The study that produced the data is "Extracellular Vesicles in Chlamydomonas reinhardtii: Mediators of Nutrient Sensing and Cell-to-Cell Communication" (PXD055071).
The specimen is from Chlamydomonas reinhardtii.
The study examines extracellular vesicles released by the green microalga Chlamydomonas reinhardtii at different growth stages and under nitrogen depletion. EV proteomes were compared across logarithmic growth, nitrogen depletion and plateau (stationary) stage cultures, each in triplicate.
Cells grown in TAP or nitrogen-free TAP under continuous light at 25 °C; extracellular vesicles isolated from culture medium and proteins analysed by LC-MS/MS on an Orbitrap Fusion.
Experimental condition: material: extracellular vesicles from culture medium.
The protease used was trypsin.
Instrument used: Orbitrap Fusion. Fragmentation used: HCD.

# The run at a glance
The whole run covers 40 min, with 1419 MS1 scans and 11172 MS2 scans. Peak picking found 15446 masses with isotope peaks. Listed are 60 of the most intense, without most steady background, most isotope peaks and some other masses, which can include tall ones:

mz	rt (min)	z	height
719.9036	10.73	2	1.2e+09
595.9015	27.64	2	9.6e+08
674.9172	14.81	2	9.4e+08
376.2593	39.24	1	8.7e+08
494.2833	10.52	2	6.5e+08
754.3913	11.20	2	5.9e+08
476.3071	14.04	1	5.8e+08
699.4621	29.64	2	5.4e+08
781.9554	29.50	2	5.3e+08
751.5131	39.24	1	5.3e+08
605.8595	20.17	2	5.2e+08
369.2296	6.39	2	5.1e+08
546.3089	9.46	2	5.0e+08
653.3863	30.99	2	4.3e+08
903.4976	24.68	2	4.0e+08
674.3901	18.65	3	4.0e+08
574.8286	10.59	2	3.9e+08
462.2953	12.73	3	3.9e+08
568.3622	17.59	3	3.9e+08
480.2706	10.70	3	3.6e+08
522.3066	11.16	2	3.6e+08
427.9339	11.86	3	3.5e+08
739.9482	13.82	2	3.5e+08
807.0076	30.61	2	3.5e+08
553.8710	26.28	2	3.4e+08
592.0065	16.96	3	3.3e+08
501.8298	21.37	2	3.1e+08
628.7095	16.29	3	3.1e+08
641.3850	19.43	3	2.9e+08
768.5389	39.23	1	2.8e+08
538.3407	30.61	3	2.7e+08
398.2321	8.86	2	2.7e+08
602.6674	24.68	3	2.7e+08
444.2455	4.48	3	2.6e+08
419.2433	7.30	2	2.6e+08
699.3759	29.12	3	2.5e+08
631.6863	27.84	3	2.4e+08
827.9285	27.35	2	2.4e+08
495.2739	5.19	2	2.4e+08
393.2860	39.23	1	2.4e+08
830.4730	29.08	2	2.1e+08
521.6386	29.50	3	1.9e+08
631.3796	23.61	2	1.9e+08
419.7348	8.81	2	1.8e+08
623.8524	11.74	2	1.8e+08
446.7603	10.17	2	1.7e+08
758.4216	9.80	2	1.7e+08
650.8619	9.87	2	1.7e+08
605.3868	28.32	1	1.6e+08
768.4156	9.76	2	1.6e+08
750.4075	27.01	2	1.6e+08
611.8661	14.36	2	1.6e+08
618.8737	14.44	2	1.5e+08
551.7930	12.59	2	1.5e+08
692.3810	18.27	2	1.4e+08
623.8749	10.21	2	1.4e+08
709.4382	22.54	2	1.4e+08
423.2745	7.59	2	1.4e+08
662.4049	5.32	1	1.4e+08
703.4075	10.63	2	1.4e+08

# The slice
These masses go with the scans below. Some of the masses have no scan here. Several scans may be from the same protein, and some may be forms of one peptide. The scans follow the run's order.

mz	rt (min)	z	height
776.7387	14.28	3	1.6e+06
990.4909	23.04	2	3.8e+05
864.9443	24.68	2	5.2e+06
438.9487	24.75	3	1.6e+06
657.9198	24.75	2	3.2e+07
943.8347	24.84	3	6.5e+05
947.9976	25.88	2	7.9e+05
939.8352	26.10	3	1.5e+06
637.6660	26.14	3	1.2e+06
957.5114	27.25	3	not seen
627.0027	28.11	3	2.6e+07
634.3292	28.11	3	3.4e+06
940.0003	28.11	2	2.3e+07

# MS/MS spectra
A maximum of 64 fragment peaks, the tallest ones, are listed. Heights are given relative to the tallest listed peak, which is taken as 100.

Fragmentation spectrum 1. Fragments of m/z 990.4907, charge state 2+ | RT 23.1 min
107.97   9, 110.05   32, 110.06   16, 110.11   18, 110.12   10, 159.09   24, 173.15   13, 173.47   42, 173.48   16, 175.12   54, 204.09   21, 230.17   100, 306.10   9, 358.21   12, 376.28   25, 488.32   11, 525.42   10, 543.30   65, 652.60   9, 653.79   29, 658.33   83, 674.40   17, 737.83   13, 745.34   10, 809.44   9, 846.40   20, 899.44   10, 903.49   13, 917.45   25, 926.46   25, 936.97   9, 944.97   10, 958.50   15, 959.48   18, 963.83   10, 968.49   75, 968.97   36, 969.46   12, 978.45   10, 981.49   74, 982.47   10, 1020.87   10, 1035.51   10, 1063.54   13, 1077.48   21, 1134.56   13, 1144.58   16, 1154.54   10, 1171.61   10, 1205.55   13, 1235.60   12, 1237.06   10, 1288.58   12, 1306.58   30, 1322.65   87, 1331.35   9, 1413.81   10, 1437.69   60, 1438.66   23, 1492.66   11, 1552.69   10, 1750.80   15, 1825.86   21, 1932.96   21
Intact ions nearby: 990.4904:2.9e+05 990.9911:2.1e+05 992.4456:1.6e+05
Fragment annotation:
175.12	y1+ +R
488.32	y4+ +LTV
674.40	y5+ +W
903.49	y7+ +QT
1063.54	y8+ +C[Carbamidomethyl]
1134.56	y9+ +A
1235.60	y10+ +T
1322.65	y11+ +S
1437.69	y12+ +D
1552.69	y13+ +D
543.30	b3+ +[TMT6plex]-PTD
658.33	b4+ +D
745.34	b5+ +S
846.40	b6+ +T
917.45	b7+ +A
1077.48	b8+ +C[Carbamidomethyl]
1205.55	b9+ +Q
1306.58	b10+ +T
1492.66	b11+ +W
358.21	y3-NH3+
899.44	b7-H2O+
1288.58	b10-H2O+
981.49	prec-H2O++
159.09	imm(W)
230.17	cleaved tag
Best hit: [TMT6plex]-PTDDSTAC[Carbamidomethyl]QTWLTVR
ID confidence: 0.99
Also possible: n/a
Source protein: Flagellar associated protein (CHLRE_12g544450v5, A0A2K3D6N5)

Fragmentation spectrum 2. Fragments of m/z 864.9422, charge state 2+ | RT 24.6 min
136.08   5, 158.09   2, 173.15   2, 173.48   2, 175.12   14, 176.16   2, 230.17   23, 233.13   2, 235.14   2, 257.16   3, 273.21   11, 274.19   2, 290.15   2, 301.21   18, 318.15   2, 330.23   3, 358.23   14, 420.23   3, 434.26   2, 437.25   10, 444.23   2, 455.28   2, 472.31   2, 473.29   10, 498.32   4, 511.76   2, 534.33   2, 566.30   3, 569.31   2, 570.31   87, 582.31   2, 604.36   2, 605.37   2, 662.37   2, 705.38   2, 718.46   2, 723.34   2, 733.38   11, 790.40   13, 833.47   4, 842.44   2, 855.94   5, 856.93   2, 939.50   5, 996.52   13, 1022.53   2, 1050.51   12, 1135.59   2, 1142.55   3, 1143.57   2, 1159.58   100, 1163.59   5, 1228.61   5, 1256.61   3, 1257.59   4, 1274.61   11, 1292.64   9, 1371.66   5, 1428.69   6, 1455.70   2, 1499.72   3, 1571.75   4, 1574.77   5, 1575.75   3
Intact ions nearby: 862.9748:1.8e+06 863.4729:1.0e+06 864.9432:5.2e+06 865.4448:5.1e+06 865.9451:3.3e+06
Fragment annotation:
175.12	y1+ +R
274.19	y2+ +V
437.25	y3+ +Y
566.30	y4+ +E
842.44	y6+ +YI
939.50	y7+ +P
996.52	y8+ +G
1159.58	y9+ +Y
1274.61	y10+ +N[Deamidated]
1371.66	y11+ +P
1428.69	y12+ +G
301.21	b1+ +[TMT6plex]-A
358.23	b2+ +G
455.28	b3+ +P
570.31	b4+ +N[Deamidated]
733.38	b5+ +Y
790.40	b6+ +G
1050.51	b8+ +PY
1163.59	b9+ +I
1292.64	b10+ +E
1455.70	b11+ +Y
158.09	y1-NH3+
257.16	y2-NH3+
420.23	y3-NH3+
1142.55	y9-NH3+
1257.59	y10-NH3+
273.21	a1+
330.23	a2+
705.38	a5+
1135.59	a9+
855.94	prec-H2O++
318.15	internal YGP
136.08	imm(Y)
230.17	cleaved tag
Best hit: [TMT6plex]-AGPN[Deamidated]YGPYIEYVR
ID confidence: 0.99
Also possible: n/a
Source protein: Flagellar associated protein (CHLRE_12g544450v5, A0A2K3D6N5)

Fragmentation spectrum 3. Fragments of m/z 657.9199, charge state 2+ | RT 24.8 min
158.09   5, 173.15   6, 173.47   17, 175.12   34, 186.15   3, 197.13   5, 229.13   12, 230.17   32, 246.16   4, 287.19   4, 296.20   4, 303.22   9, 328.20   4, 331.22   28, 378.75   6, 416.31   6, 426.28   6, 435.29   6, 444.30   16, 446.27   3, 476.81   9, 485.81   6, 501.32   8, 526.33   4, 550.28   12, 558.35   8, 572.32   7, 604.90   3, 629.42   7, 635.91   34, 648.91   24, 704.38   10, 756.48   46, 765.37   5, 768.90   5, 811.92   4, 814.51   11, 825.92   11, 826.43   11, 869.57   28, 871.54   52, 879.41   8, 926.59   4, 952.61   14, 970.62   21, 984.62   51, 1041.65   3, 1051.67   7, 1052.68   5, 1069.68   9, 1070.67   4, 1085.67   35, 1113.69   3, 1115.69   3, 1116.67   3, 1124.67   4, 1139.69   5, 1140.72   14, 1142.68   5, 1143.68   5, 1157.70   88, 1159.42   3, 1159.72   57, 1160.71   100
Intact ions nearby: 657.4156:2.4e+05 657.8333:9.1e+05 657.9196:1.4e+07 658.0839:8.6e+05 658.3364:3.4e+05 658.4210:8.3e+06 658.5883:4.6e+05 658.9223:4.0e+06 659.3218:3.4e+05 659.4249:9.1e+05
Fragment annotation:
175.12	y1+ +R
246.16	y2+ +A
446.27	y4+ +TV
814.51	y8+
871.54	y9+ +G
984.62	y10+ +I
331.22	b1+ +[TMT6plex]-T
444.30	b2+ +I
501.32	b3+ +G
558.35	b4+ +G
756.48	b6+ +VV
869.57	b7+ +I
970.62	b8+ +T
1069.68	b9+ +V
1140.72	b10+ +A
158.09	y1-NH3+
229.13	y2-NH3+
328.20	y3-NH3+
952.61	b8-H2O+
1051.67	b9-H2O+
303.22	a1+
416.31	a2+
648.91	prec-H2O++
230.17	cleaved tag
Best hit: [TMT6plex]-TIGGVVITVAR
ID confidence: 0.99
Also possible: n/a
Source protein: Flagellar associated protein (CHLRE_12g544450v5, A0A2K3D6N5)

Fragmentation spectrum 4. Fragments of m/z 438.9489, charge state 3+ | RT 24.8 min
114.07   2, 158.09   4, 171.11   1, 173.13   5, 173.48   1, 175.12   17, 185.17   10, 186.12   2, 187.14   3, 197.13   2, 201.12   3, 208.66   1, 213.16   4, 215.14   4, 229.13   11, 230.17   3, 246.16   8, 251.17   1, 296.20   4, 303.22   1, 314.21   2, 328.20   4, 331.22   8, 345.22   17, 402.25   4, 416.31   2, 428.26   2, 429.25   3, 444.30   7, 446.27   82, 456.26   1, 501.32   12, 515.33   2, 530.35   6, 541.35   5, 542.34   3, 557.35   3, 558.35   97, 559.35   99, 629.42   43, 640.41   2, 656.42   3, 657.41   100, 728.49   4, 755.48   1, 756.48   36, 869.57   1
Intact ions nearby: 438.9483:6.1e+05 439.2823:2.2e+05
The same neutral mass as scan 3, at another charge and at about the same time. Recurring here: scan 3's b2+, b3+, b4+, b6+, b7+, y1+, y2+ and y4+.
Fragment annotation:
175.12	y1+ +R
246.16	y2+ +A
345.22	y3+ +V
446.27	y4+ +T
559.35	y5+ +I
331.22	b1+ +[TMT6plex]-T
444.30	b2+ +I
501.32	b3+ +G
558.35	b4+ +G
657.41	b5+ +V
756.48	b6+ +V
869.57	b7+ +I
158.09	y1-NH3+
229.13	y2-NH3+
328.20	y3-NH3+
428.26	y4-H2O+
429.25	y4-NH3+
541.35	y5-H2O+
640.41	y6-H2O+
303.22	a1+
416.31	a2+
530.35	a4+
629.42	a5+
728.49	a6+
171.11	internal IG
173.13	internal TV-CO
185.17	internal VI-CO
187.14	internal IT-CO
197.13	internal IT-H2O
201.12	internal TV
213.16	internal VI
215.14	internal IT
296.20	internal VIT-H2O
314.21	internal VIT
230.17	cleaved tag
Best hit: [TMT6plex]-TIGGVVITVAR
ID confidence: 0.99
Also possible: n/a
Source protein: Flagellar associated protein (CHLRE_12g544450v5, A0A2K3D6N5)

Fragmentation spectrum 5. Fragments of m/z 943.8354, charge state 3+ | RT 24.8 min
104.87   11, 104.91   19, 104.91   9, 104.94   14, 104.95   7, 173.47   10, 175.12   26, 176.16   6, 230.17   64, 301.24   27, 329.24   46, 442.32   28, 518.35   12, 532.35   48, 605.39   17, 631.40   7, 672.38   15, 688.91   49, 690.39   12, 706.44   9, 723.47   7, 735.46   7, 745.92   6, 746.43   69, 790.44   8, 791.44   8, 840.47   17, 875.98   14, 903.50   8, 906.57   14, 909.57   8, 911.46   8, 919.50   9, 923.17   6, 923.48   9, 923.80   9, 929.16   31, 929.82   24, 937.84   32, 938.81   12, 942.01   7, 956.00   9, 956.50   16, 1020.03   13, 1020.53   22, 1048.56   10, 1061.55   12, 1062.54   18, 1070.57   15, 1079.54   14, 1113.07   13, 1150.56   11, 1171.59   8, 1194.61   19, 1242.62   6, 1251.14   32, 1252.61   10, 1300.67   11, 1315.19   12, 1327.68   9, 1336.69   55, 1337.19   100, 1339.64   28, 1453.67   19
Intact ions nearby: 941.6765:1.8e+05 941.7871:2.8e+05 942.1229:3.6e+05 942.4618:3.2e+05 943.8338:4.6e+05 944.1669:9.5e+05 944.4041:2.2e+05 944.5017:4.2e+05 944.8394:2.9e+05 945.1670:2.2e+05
Fragment annotation:
175.12	y1+ +R
690.39	y5+
791.44	y6+ +T
919.50	y7+ +Q
1079.54	y8+ +C[Carbamidomethyl]
1150.56	y9+ +A
1453.67	y12+ +DST
1062.54	y16++
1113.07	y17++ +T
1194.61	y18++ +Y
1251.14	y19++ +L
329.24	b1+ +[TMT6plex]-V
442.32	b2+ +L
605.39	b3+ +Y
706.44	b4+ +T
532.35	b5++ +K[TMT6plex]
631.40	b7++ +PT
688.91	b8++ +D
746.43	b9++ +D
840.47	b11++ +ST
875.98	b12++ +A
956.00	b13++ +C[Carbamidomethyl]
1020.03	b14++ +Q
1070.57	b15++ +T
1171.59	b16++ +W[Oxidation]
672.38	y5-H2O+
1242.62	y19-NH3++
1061.55	b15-H2O++
301.24	a1+
937.84	prec-H2O+++
735.46	internal LYTK[TMT6plex]
230.17	cleaved tag
1020.53	b14++ iso1
Best hit: [TMT6plex]-VLYTK[TMT6plex]PTDDSTAC[Carbamidomethyl]QTW[Oxidation]LTVR
ID confidence: 0.85
Also possible: something else - 0.15
Source protein: Flagellar associated protein (CHLRE_12g544450v5, A0A2K3D6N5)

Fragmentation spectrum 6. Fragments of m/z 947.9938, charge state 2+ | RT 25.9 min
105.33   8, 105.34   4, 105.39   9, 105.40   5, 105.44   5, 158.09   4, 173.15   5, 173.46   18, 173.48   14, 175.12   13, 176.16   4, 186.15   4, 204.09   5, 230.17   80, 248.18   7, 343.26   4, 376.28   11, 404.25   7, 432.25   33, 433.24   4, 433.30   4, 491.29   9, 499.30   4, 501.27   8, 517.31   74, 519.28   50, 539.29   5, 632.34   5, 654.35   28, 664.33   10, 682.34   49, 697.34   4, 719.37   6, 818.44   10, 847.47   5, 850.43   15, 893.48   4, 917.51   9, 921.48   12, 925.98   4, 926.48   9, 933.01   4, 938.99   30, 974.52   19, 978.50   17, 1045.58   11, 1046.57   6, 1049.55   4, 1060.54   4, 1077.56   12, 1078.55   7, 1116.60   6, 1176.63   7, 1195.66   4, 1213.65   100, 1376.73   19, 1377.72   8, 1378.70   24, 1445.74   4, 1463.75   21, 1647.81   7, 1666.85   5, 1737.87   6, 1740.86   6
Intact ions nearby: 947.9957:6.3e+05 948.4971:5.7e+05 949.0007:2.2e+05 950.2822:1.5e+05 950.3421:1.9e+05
Fragment annotation:
175.12	y1+ +R
517.31	y5+
632.34	y6+ +D
719.37	y7+ +S
818.44	y8+ +V
917.51	y9+ +V
974.52	y10+ +G
1045.58	y11+ +A
1116.60	y12+ +A
1213.65	y13+ +P
1376.73	y14+ +Y
1463.75	y15+ +S
432.25	b1+ +[TMT6plex]-W[Oxidation]
519.28	b2+ +S
682.34	b3+ +Y
850.43	b5+ +PA
921.48	b6+ +A
978.50	b7+ +G
1077.56	b8+ +V
1176.63	b9+ +V
1378.70	b11+ +SD
158.09	y1-NH3+
499.30	y5-H2O+
1445.74	y15-H2O+
501.27	b2-H2O+
664.33	b3-H2O+
404.25	a1+
491.29	a2+
654.35	a3+
893.48	a6+
938.99	prec-H2O++
230.17	cleaved tag
Best hit: [TMT6plex]-W[Oxidation]SYPAAGVVSDATLGR
ID confidence: 0.90
Also possible: n/a
Source protein: Flagellar associated protein (CHLRE_12g544450v5, A0A2K3D6N5)

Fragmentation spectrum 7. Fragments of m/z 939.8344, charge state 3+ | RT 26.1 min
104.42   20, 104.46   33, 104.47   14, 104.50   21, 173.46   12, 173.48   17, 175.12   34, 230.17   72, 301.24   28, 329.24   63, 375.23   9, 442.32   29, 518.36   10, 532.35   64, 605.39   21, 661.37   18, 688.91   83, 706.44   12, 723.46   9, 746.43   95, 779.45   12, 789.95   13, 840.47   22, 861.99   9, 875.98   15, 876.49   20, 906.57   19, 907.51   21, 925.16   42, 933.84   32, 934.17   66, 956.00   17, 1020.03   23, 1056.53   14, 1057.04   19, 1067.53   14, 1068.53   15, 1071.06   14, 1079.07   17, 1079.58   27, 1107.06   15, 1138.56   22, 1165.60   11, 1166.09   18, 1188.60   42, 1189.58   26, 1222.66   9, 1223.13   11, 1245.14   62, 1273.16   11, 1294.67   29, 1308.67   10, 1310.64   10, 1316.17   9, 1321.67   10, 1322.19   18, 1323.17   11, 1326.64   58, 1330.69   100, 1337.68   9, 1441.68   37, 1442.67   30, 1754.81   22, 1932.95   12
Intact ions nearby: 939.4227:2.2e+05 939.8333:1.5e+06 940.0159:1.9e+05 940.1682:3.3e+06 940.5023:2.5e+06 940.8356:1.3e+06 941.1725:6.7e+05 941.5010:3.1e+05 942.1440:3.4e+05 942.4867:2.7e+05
Against scan 5, the neutral mass is about 12.00 Da lighter. Recurring here: scan 5's b5++, b8++, b9++, b11++, b12++, b13++, b14++ and y1+. Moved by the same mass, divided by the ion's charge: that scan's b16++ to 1165.60, y6+ to 779.45, y7+ to 907.51, y8+ to 1067.53, y9+ to 1138.56.
Fragment annotation:
175.12	y1+ +R
375.23	y3+ +TV
779.45	y6+ +TW[Trp->Kynurenin]L
907.51	y7+ +Q
1067.53	y8+ +C[Carbamidomethyl]
1138.56	y9+ +A
1326.64	y11+ +ST
1441.68	y12+ +D
1754.81	y15+ +PTD
1056.53	y16++ +K[TMT6plex]
1107.06	y17++ +T
1188.60	y18++ +Y
1245.14	y19++ +L
329.24	b1+ +[TMT6plex]-V
442.32	b2+ +L
605.39	b3+ +Y
706.44	b4+ +T
532.35	b5++ +K[TMT6plex]
688.91	b8++ +PTD
746.43	b9++ +D
789.95	b10++ +S
840.47	b11++ +T
875.98	b12++ +A
956.00	b13++ +C[Carbamidomethyl]
1020.03	b14++ +Q
1165.60	b16++ +TW[Trp->Kynurenin]
1322.19	b19++ +LTV
661.37	y5-NH3+
301.24	a1+
933.84	prec-H2O+++
934.17	prec-NH3+++
230.17	cleaved tag
876.49	b12++ iso1
1068.53	y8+ iso1
Best hit: [TMT6plex]-VLYTK[TMT6plex]PTDDSTAC[Carbamidomethyl]QTW[Trp->Kynurenin]LTVR
ID confidence: 0.90
Also possible: n/a
Source protein: Flagellar associated protein (CHLRE_12g544450v5, A0A2K3D6N5)

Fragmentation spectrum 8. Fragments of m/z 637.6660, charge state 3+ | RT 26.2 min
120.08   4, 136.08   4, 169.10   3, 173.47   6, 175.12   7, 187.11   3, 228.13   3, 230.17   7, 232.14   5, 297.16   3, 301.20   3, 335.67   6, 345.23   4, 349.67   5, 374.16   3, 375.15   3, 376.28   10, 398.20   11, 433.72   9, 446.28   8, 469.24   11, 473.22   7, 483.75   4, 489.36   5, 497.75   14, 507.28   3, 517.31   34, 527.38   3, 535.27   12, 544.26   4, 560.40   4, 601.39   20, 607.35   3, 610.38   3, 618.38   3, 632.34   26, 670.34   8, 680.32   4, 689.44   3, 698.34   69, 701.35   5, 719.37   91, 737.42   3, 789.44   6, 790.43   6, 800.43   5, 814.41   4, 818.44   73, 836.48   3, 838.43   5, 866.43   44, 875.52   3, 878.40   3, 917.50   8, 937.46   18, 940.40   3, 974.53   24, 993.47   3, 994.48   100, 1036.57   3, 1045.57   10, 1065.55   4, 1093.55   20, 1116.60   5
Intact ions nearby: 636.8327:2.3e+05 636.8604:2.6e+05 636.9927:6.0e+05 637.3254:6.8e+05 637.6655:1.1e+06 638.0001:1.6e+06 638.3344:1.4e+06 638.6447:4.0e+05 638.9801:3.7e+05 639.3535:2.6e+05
Compared with scan 6, the neutral mass is about 16.00 Da heavier. Shared peaks include scan 6's y5+, y6+, y7+, y8+, y9+, y10+, y11+ and y12+. Shifted by that mass: that scan's b2+ to 535.27, b3+ to 698.34, b5+ to 866.43, b6+ to 937.46, b7+ to 994.48.
Fragment annotation:
175.12	y1+ +R
232.14	y2+ +G
345.23	y3+ +L
446.28	y4+ +T
517.31	y5+ +A
632.34	y6+ +D
719.37	y7+ +S
818.44	y8+ +V
917.50	y9+ +V
974.53	y10+ +G
1045.57	y11+ +A
1116.60	y12+ +A
535.27	b2+ +[TMT6plex]-W[Dioxidation]S
698.34	b3+ +Y
866.43	b5+ +PA
937.46	b6+ +A
994.48	b7+ +G
1093.55	b8+ +V
800.43	y8-H2O+
680.32	b3-H2O+
507.28	a2+
670.34	a3+
838.43	a5+
1065.55	a8+
169.10	internal PA
187.11	internal VS
228.13	internal AGV
297.16	internal PAAG
375.15	internal SDAT
136.08	imm(Y)
230.17	cleaved tag
Best hit: [TMT6plex]-W[Dioxidation]SYPAAGVVSDATLGR
ID confidence: 0.90
Also possible: n/a
Source protein: Flagellar associated protein (CHLRE_12g544450v5, A0A2K3D6N5)

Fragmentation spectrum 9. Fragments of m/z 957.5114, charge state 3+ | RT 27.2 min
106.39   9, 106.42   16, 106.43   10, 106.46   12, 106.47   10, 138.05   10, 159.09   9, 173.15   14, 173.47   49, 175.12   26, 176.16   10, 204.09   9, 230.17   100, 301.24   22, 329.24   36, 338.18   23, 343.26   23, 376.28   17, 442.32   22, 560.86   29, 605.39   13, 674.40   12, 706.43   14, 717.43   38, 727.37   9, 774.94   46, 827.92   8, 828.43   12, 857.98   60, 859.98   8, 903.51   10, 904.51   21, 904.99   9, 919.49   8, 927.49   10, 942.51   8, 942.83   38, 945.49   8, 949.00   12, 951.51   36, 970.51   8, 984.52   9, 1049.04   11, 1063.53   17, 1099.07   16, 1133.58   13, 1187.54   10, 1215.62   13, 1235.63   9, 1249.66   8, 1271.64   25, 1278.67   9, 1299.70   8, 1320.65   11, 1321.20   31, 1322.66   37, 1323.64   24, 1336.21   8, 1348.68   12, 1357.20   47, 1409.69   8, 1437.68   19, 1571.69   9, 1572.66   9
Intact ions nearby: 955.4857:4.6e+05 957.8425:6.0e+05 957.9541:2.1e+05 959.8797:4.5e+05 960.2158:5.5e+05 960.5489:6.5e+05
Relative to scan 5, the neutral mass is about 41.03 Da heavier. The peaks in common include scan 5's b1+, b2+, b3+, b4+ and y1+. Moved by the same mass, divided by the ion's charge: that scan's y17++ to 1133.58, y19++ to 1271.64.
Fragment annotation:
175.12	y1+ +R
674.40	y5+
903.51	y7+ +QT
1063.53	y8+ +C[Carbamidomethyl]
1235.63	y10+ +TA
1322.66	y11+ +S
1437.68	y12+ +D
1133.58	y17++
1271.64	y19++ +LY
329.24	b1+ +[TMT6plex]-V
442.32	b2+ +L
605.39	b3+ +Y
706.43	b4+ +T
717.43	b8++
774.94	b9++ +D
904.51	b12++ +STA
984.52	b13++ +C[Carbamidomethyl]
1099.07	b15++ +QT
1348.68	b19++
859.98	b11-H2O++
301.24	a1+
951.51	prec-H2O+++
159.09	imm(W)
230.17	cleaved tag
Best hit: [TMT6plex]-VLYTK[TMT6plex]PTD[Carbamidomethyl]DSTAC[Carbamidomethyl]QTWLTVR
ID confidence: 0.70
Also possible: something else - 0.30
Source protein: Flagellar associated protein (CHLRE_12g544450v5, A0A2K3D6N5), if the peptide is right

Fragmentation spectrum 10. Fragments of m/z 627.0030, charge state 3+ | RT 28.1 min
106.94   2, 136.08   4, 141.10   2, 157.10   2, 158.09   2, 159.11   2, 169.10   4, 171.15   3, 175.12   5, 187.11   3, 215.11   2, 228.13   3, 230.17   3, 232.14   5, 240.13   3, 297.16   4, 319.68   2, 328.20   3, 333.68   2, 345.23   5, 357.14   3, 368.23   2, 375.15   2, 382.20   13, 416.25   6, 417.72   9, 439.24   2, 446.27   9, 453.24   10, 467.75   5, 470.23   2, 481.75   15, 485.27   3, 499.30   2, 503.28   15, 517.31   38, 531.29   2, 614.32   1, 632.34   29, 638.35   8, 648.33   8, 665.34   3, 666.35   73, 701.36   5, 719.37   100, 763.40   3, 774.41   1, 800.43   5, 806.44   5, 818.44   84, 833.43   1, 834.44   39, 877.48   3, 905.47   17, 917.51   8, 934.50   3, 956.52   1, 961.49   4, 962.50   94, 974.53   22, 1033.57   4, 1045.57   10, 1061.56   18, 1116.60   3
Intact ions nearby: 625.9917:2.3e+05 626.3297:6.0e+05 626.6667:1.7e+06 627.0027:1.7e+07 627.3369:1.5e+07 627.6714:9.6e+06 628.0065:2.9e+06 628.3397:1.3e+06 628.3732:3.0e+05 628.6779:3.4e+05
Compared with scan 6, this peptide measures about 15.99 Da lighter. Recurring here: that scan's y5+, y6+, y7+, y8+, y9+, y10+, y11+ and y12+. Shifted by that mass: that scan's b1+ to 416.25, b2+ to 503.28, b3+ to 666.35, b5+ to 834.44, b6+ to 905.47.
Fragment annotation:
175.12	y1+ +R
232.14	y2+ +G
345.23	y3+ +L
446.27	y4+ +T
517.31	y5+ +A
632.34	y6+ +D
719.37	y7+ +S
818.44	y8+ +V
917.51	y9+ +V
974.53	y10+ +G
1045.57	y11+ +A
1116.60	y12+ +A
416.25	b1+ +[TMT6plex]-W
503.28	b2+ +S
666.35	b3+ +Y
763.40	b4+ +P
834.44	b5+ +A
905.47	b6+ +A
962.50	b7+ +G
1061.56	b8+ +V
158.09	y1-NH3+
215.11	y2-NH3+
328.20	y3-NH3+
499.30	y5-H2O+
614.32	y6-H2O+
701.36	y7-H2O+
800.43	y8-H2O+
956.52	y10-H2O+
485.27	b2-H2O+
648.33	b3-H2O+
638.35	a3+
806.44	a5+
877.48	a6+
934.50	a7+
1033.57	a8+
141.10	internal PA-CO
157.10	internal GV
159.11	internal VS-CO
169.10	internal PA
187.11	internal VS
228.13	internal AGV
240.13	internal PAA
297.16	internal PAAG
375.15	internal SDAT
136.08	imm(Y)
230.17	cleaved tag
Best hit: [TMT6plex]-WSYPAAGVVSDATLGR
ID confidence: 0.99
Also possible: n/a
Source protein: Flagellar associated protein (CHLRE_12g544450v5, A0A2K3D6N5)

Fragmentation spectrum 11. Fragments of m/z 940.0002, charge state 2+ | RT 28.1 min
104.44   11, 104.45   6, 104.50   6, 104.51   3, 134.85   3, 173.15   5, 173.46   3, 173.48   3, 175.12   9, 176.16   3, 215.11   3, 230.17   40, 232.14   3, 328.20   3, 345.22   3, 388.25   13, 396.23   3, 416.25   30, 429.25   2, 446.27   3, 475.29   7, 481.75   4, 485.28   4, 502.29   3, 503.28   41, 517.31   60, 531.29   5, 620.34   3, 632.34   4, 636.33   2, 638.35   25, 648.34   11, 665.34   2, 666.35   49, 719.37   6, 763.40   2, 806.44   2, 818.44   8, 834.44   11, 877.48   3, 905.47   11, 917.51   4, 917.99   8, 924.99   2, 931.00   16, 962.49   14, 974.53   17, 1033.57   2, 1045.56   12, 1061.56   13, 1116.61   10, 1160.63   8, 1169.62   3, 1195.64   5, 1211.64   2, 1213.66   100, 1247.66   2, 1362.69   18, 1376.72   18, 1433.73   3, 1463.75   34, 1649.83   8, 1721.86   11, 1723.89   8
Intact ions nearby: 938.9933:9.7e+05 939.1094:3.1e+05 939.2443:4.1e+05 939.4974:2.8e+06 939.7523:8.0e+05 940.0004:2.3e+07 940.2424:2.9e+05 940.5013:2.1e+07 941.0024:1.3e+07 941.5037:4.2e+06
Same neutral mass as scan 10, in a different charge state and at about the same time. The peaks in common include scan 10's y5+, y6+, y7+, y8+, y9+, y10+, y11+ and y12+.
Fragment annotation:
175.12	y1+ +R
232.14	y2+ +G
345.22	y3+ +L
446.27	y4+ +T
517.31	y5+ +A
632.34	y6+ +D
719.37	y7+ +S
818.44	y8+ +V
917.51	y9+ +V
974.53	y10+ +G
1045.56	y11+ +A
1116.61	y12+ +A
1213.66	y13+ +P
1376.72	y14+ +Y
1463.75	y15+ +S
416.25	b1+ +[TMT6plex]-W
503.28	b2+ +S
666.35	b3+ +Y
763.40	b4+ +P
834.44	b5+ +A
905.47	b6+ +A
962.49	b7+ +G
1061.56	b8+ +V
1160.63	b9+ +V
1247.66	b10+ +S
1362.69	b11+ +D
1433.73	b12+ +A
215.11	y2-NH3+
328.20	y3-NH3+
429.25	y4-NH3+
1195.64	y13-H2O+
485.28	b2-H2O+
648.34	b3-H2O+
388.25	a1+
475.29	a2+
638.35	a3+
806.44	a5+
877.48	a6+
1033.57	a8+
931.00	prec-H2O++
396.23	internal PAAGV
230.17	cleaved tag
Best hit: [TMT6plex]-WSYPAAGVVSDATLGR
ID confidence: 0.99
Also possible: n/a
Source protein: Flagellar associated protein (CHLRE_12g544450v5, A0A2K3D6N5)

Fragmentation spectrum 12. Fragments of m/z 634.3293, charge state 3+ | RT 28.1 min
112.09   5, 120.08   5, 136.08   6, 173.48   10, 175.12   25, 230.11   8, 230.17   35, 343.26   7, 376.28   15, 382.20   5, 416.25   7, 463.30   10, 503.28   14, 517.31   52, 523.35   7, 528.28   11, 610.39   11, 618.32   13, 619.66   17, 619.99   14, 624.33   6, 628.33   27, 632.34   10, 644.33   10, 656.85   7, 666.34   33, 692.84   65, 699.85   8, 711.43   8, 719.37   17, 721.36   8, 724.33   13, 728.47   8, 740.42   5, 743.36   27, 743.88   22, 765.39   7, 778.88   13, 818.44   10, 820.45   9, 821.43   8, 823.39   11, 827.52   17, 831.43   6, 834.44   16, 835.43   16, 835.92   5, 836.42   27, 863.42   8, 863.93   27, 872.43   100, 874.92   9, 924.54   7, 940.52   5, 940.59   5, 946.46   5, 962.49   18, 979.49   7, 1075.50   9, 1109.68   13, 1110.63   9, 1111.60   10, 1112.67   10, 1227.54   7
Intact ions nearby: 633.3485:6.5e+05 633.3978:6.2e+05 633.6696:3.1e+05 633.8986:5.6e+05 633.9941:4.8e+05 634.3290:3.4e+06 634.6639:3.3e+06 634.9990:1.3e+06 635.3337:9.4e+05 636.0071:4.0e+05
Fragment annotation: none made
Best hit: not identified

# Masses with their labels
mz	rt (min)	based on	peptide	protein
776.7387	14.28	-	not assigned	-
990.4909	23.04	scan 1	[TMT6plex]-PTDDSTAC[Carbamidomethyl]QTWLTVR	Flagellar associated protein (A0A2K3D6N5)
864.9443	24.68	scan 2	[TMT6plex]-AGPN[Deamidated]YGPYIEYVR	Flagellar associated protein (A0A2K3D6N5)
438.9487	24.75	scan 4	[TMT6plex]-TIGGVVITVAR	Flagellar associated protein (A0A2K3D6N5)
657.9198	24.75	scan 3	[TMT6plex]-TIGGVVITVAR	Flagellar associated protein (A0A2K3D6N5)
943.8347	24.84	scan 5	[TMT6plex]-VLYTK[TMT6plex]PTDDSTAC[Carbamidomethyl]QTW[Oxidation]LTVR	Flagellar associated protein (A0A2K3D6N5)
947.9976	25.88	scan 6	[TMT6plex]-W[Oxidation]SYPAAGVVSDATLGR	Flagellar associated protein (A0A2K3D6N5)
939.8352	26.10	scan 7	[TMT6plex]-VLYTK[TMT6plex]PTDDSTAC[Carbamidomethyl]QTW[Trp->Kynurenin]LTVR	Flagellar associated protein (A0A2K3D6N5)
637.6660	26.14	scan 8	[TMT6plex]-W[Dioxidation]SYPAAGVVSDATLGR	Flagellar associated protein (A0A2K3D6N5)
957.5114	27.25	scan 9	[TMT6plex]-VLYTK[TMT6plex]PTD[Carbamidomethyl]DSTAC[Carbamidomethyl]QTWLTVR (uncertain)	Flagellar associated protein (A0A2K3D6N5), if the peptide is right
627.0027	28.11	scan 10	[TMT6plex]-WSYPAAGVVSDATLGR	Flagellar associated protein (A0A2K3D6N5)
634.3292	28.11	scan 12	not assigned	-
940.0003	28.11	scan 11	[TMT6plex]-WSYPAAGVVSDATLGR	Flagellar associated protein (A0A2K3D6N5)

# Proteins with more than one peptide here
- Scans 1, 2, 3, 4, 5, 6, 7, 8, 10 and 11: 5 peptides of Flagellar associated protein (CHLRE_12g544450v5, A0A2K3D6N5). These scans cover residues 670-705, 734-744 and 748-760 of its 784 residues. Scan 9 may belong here too.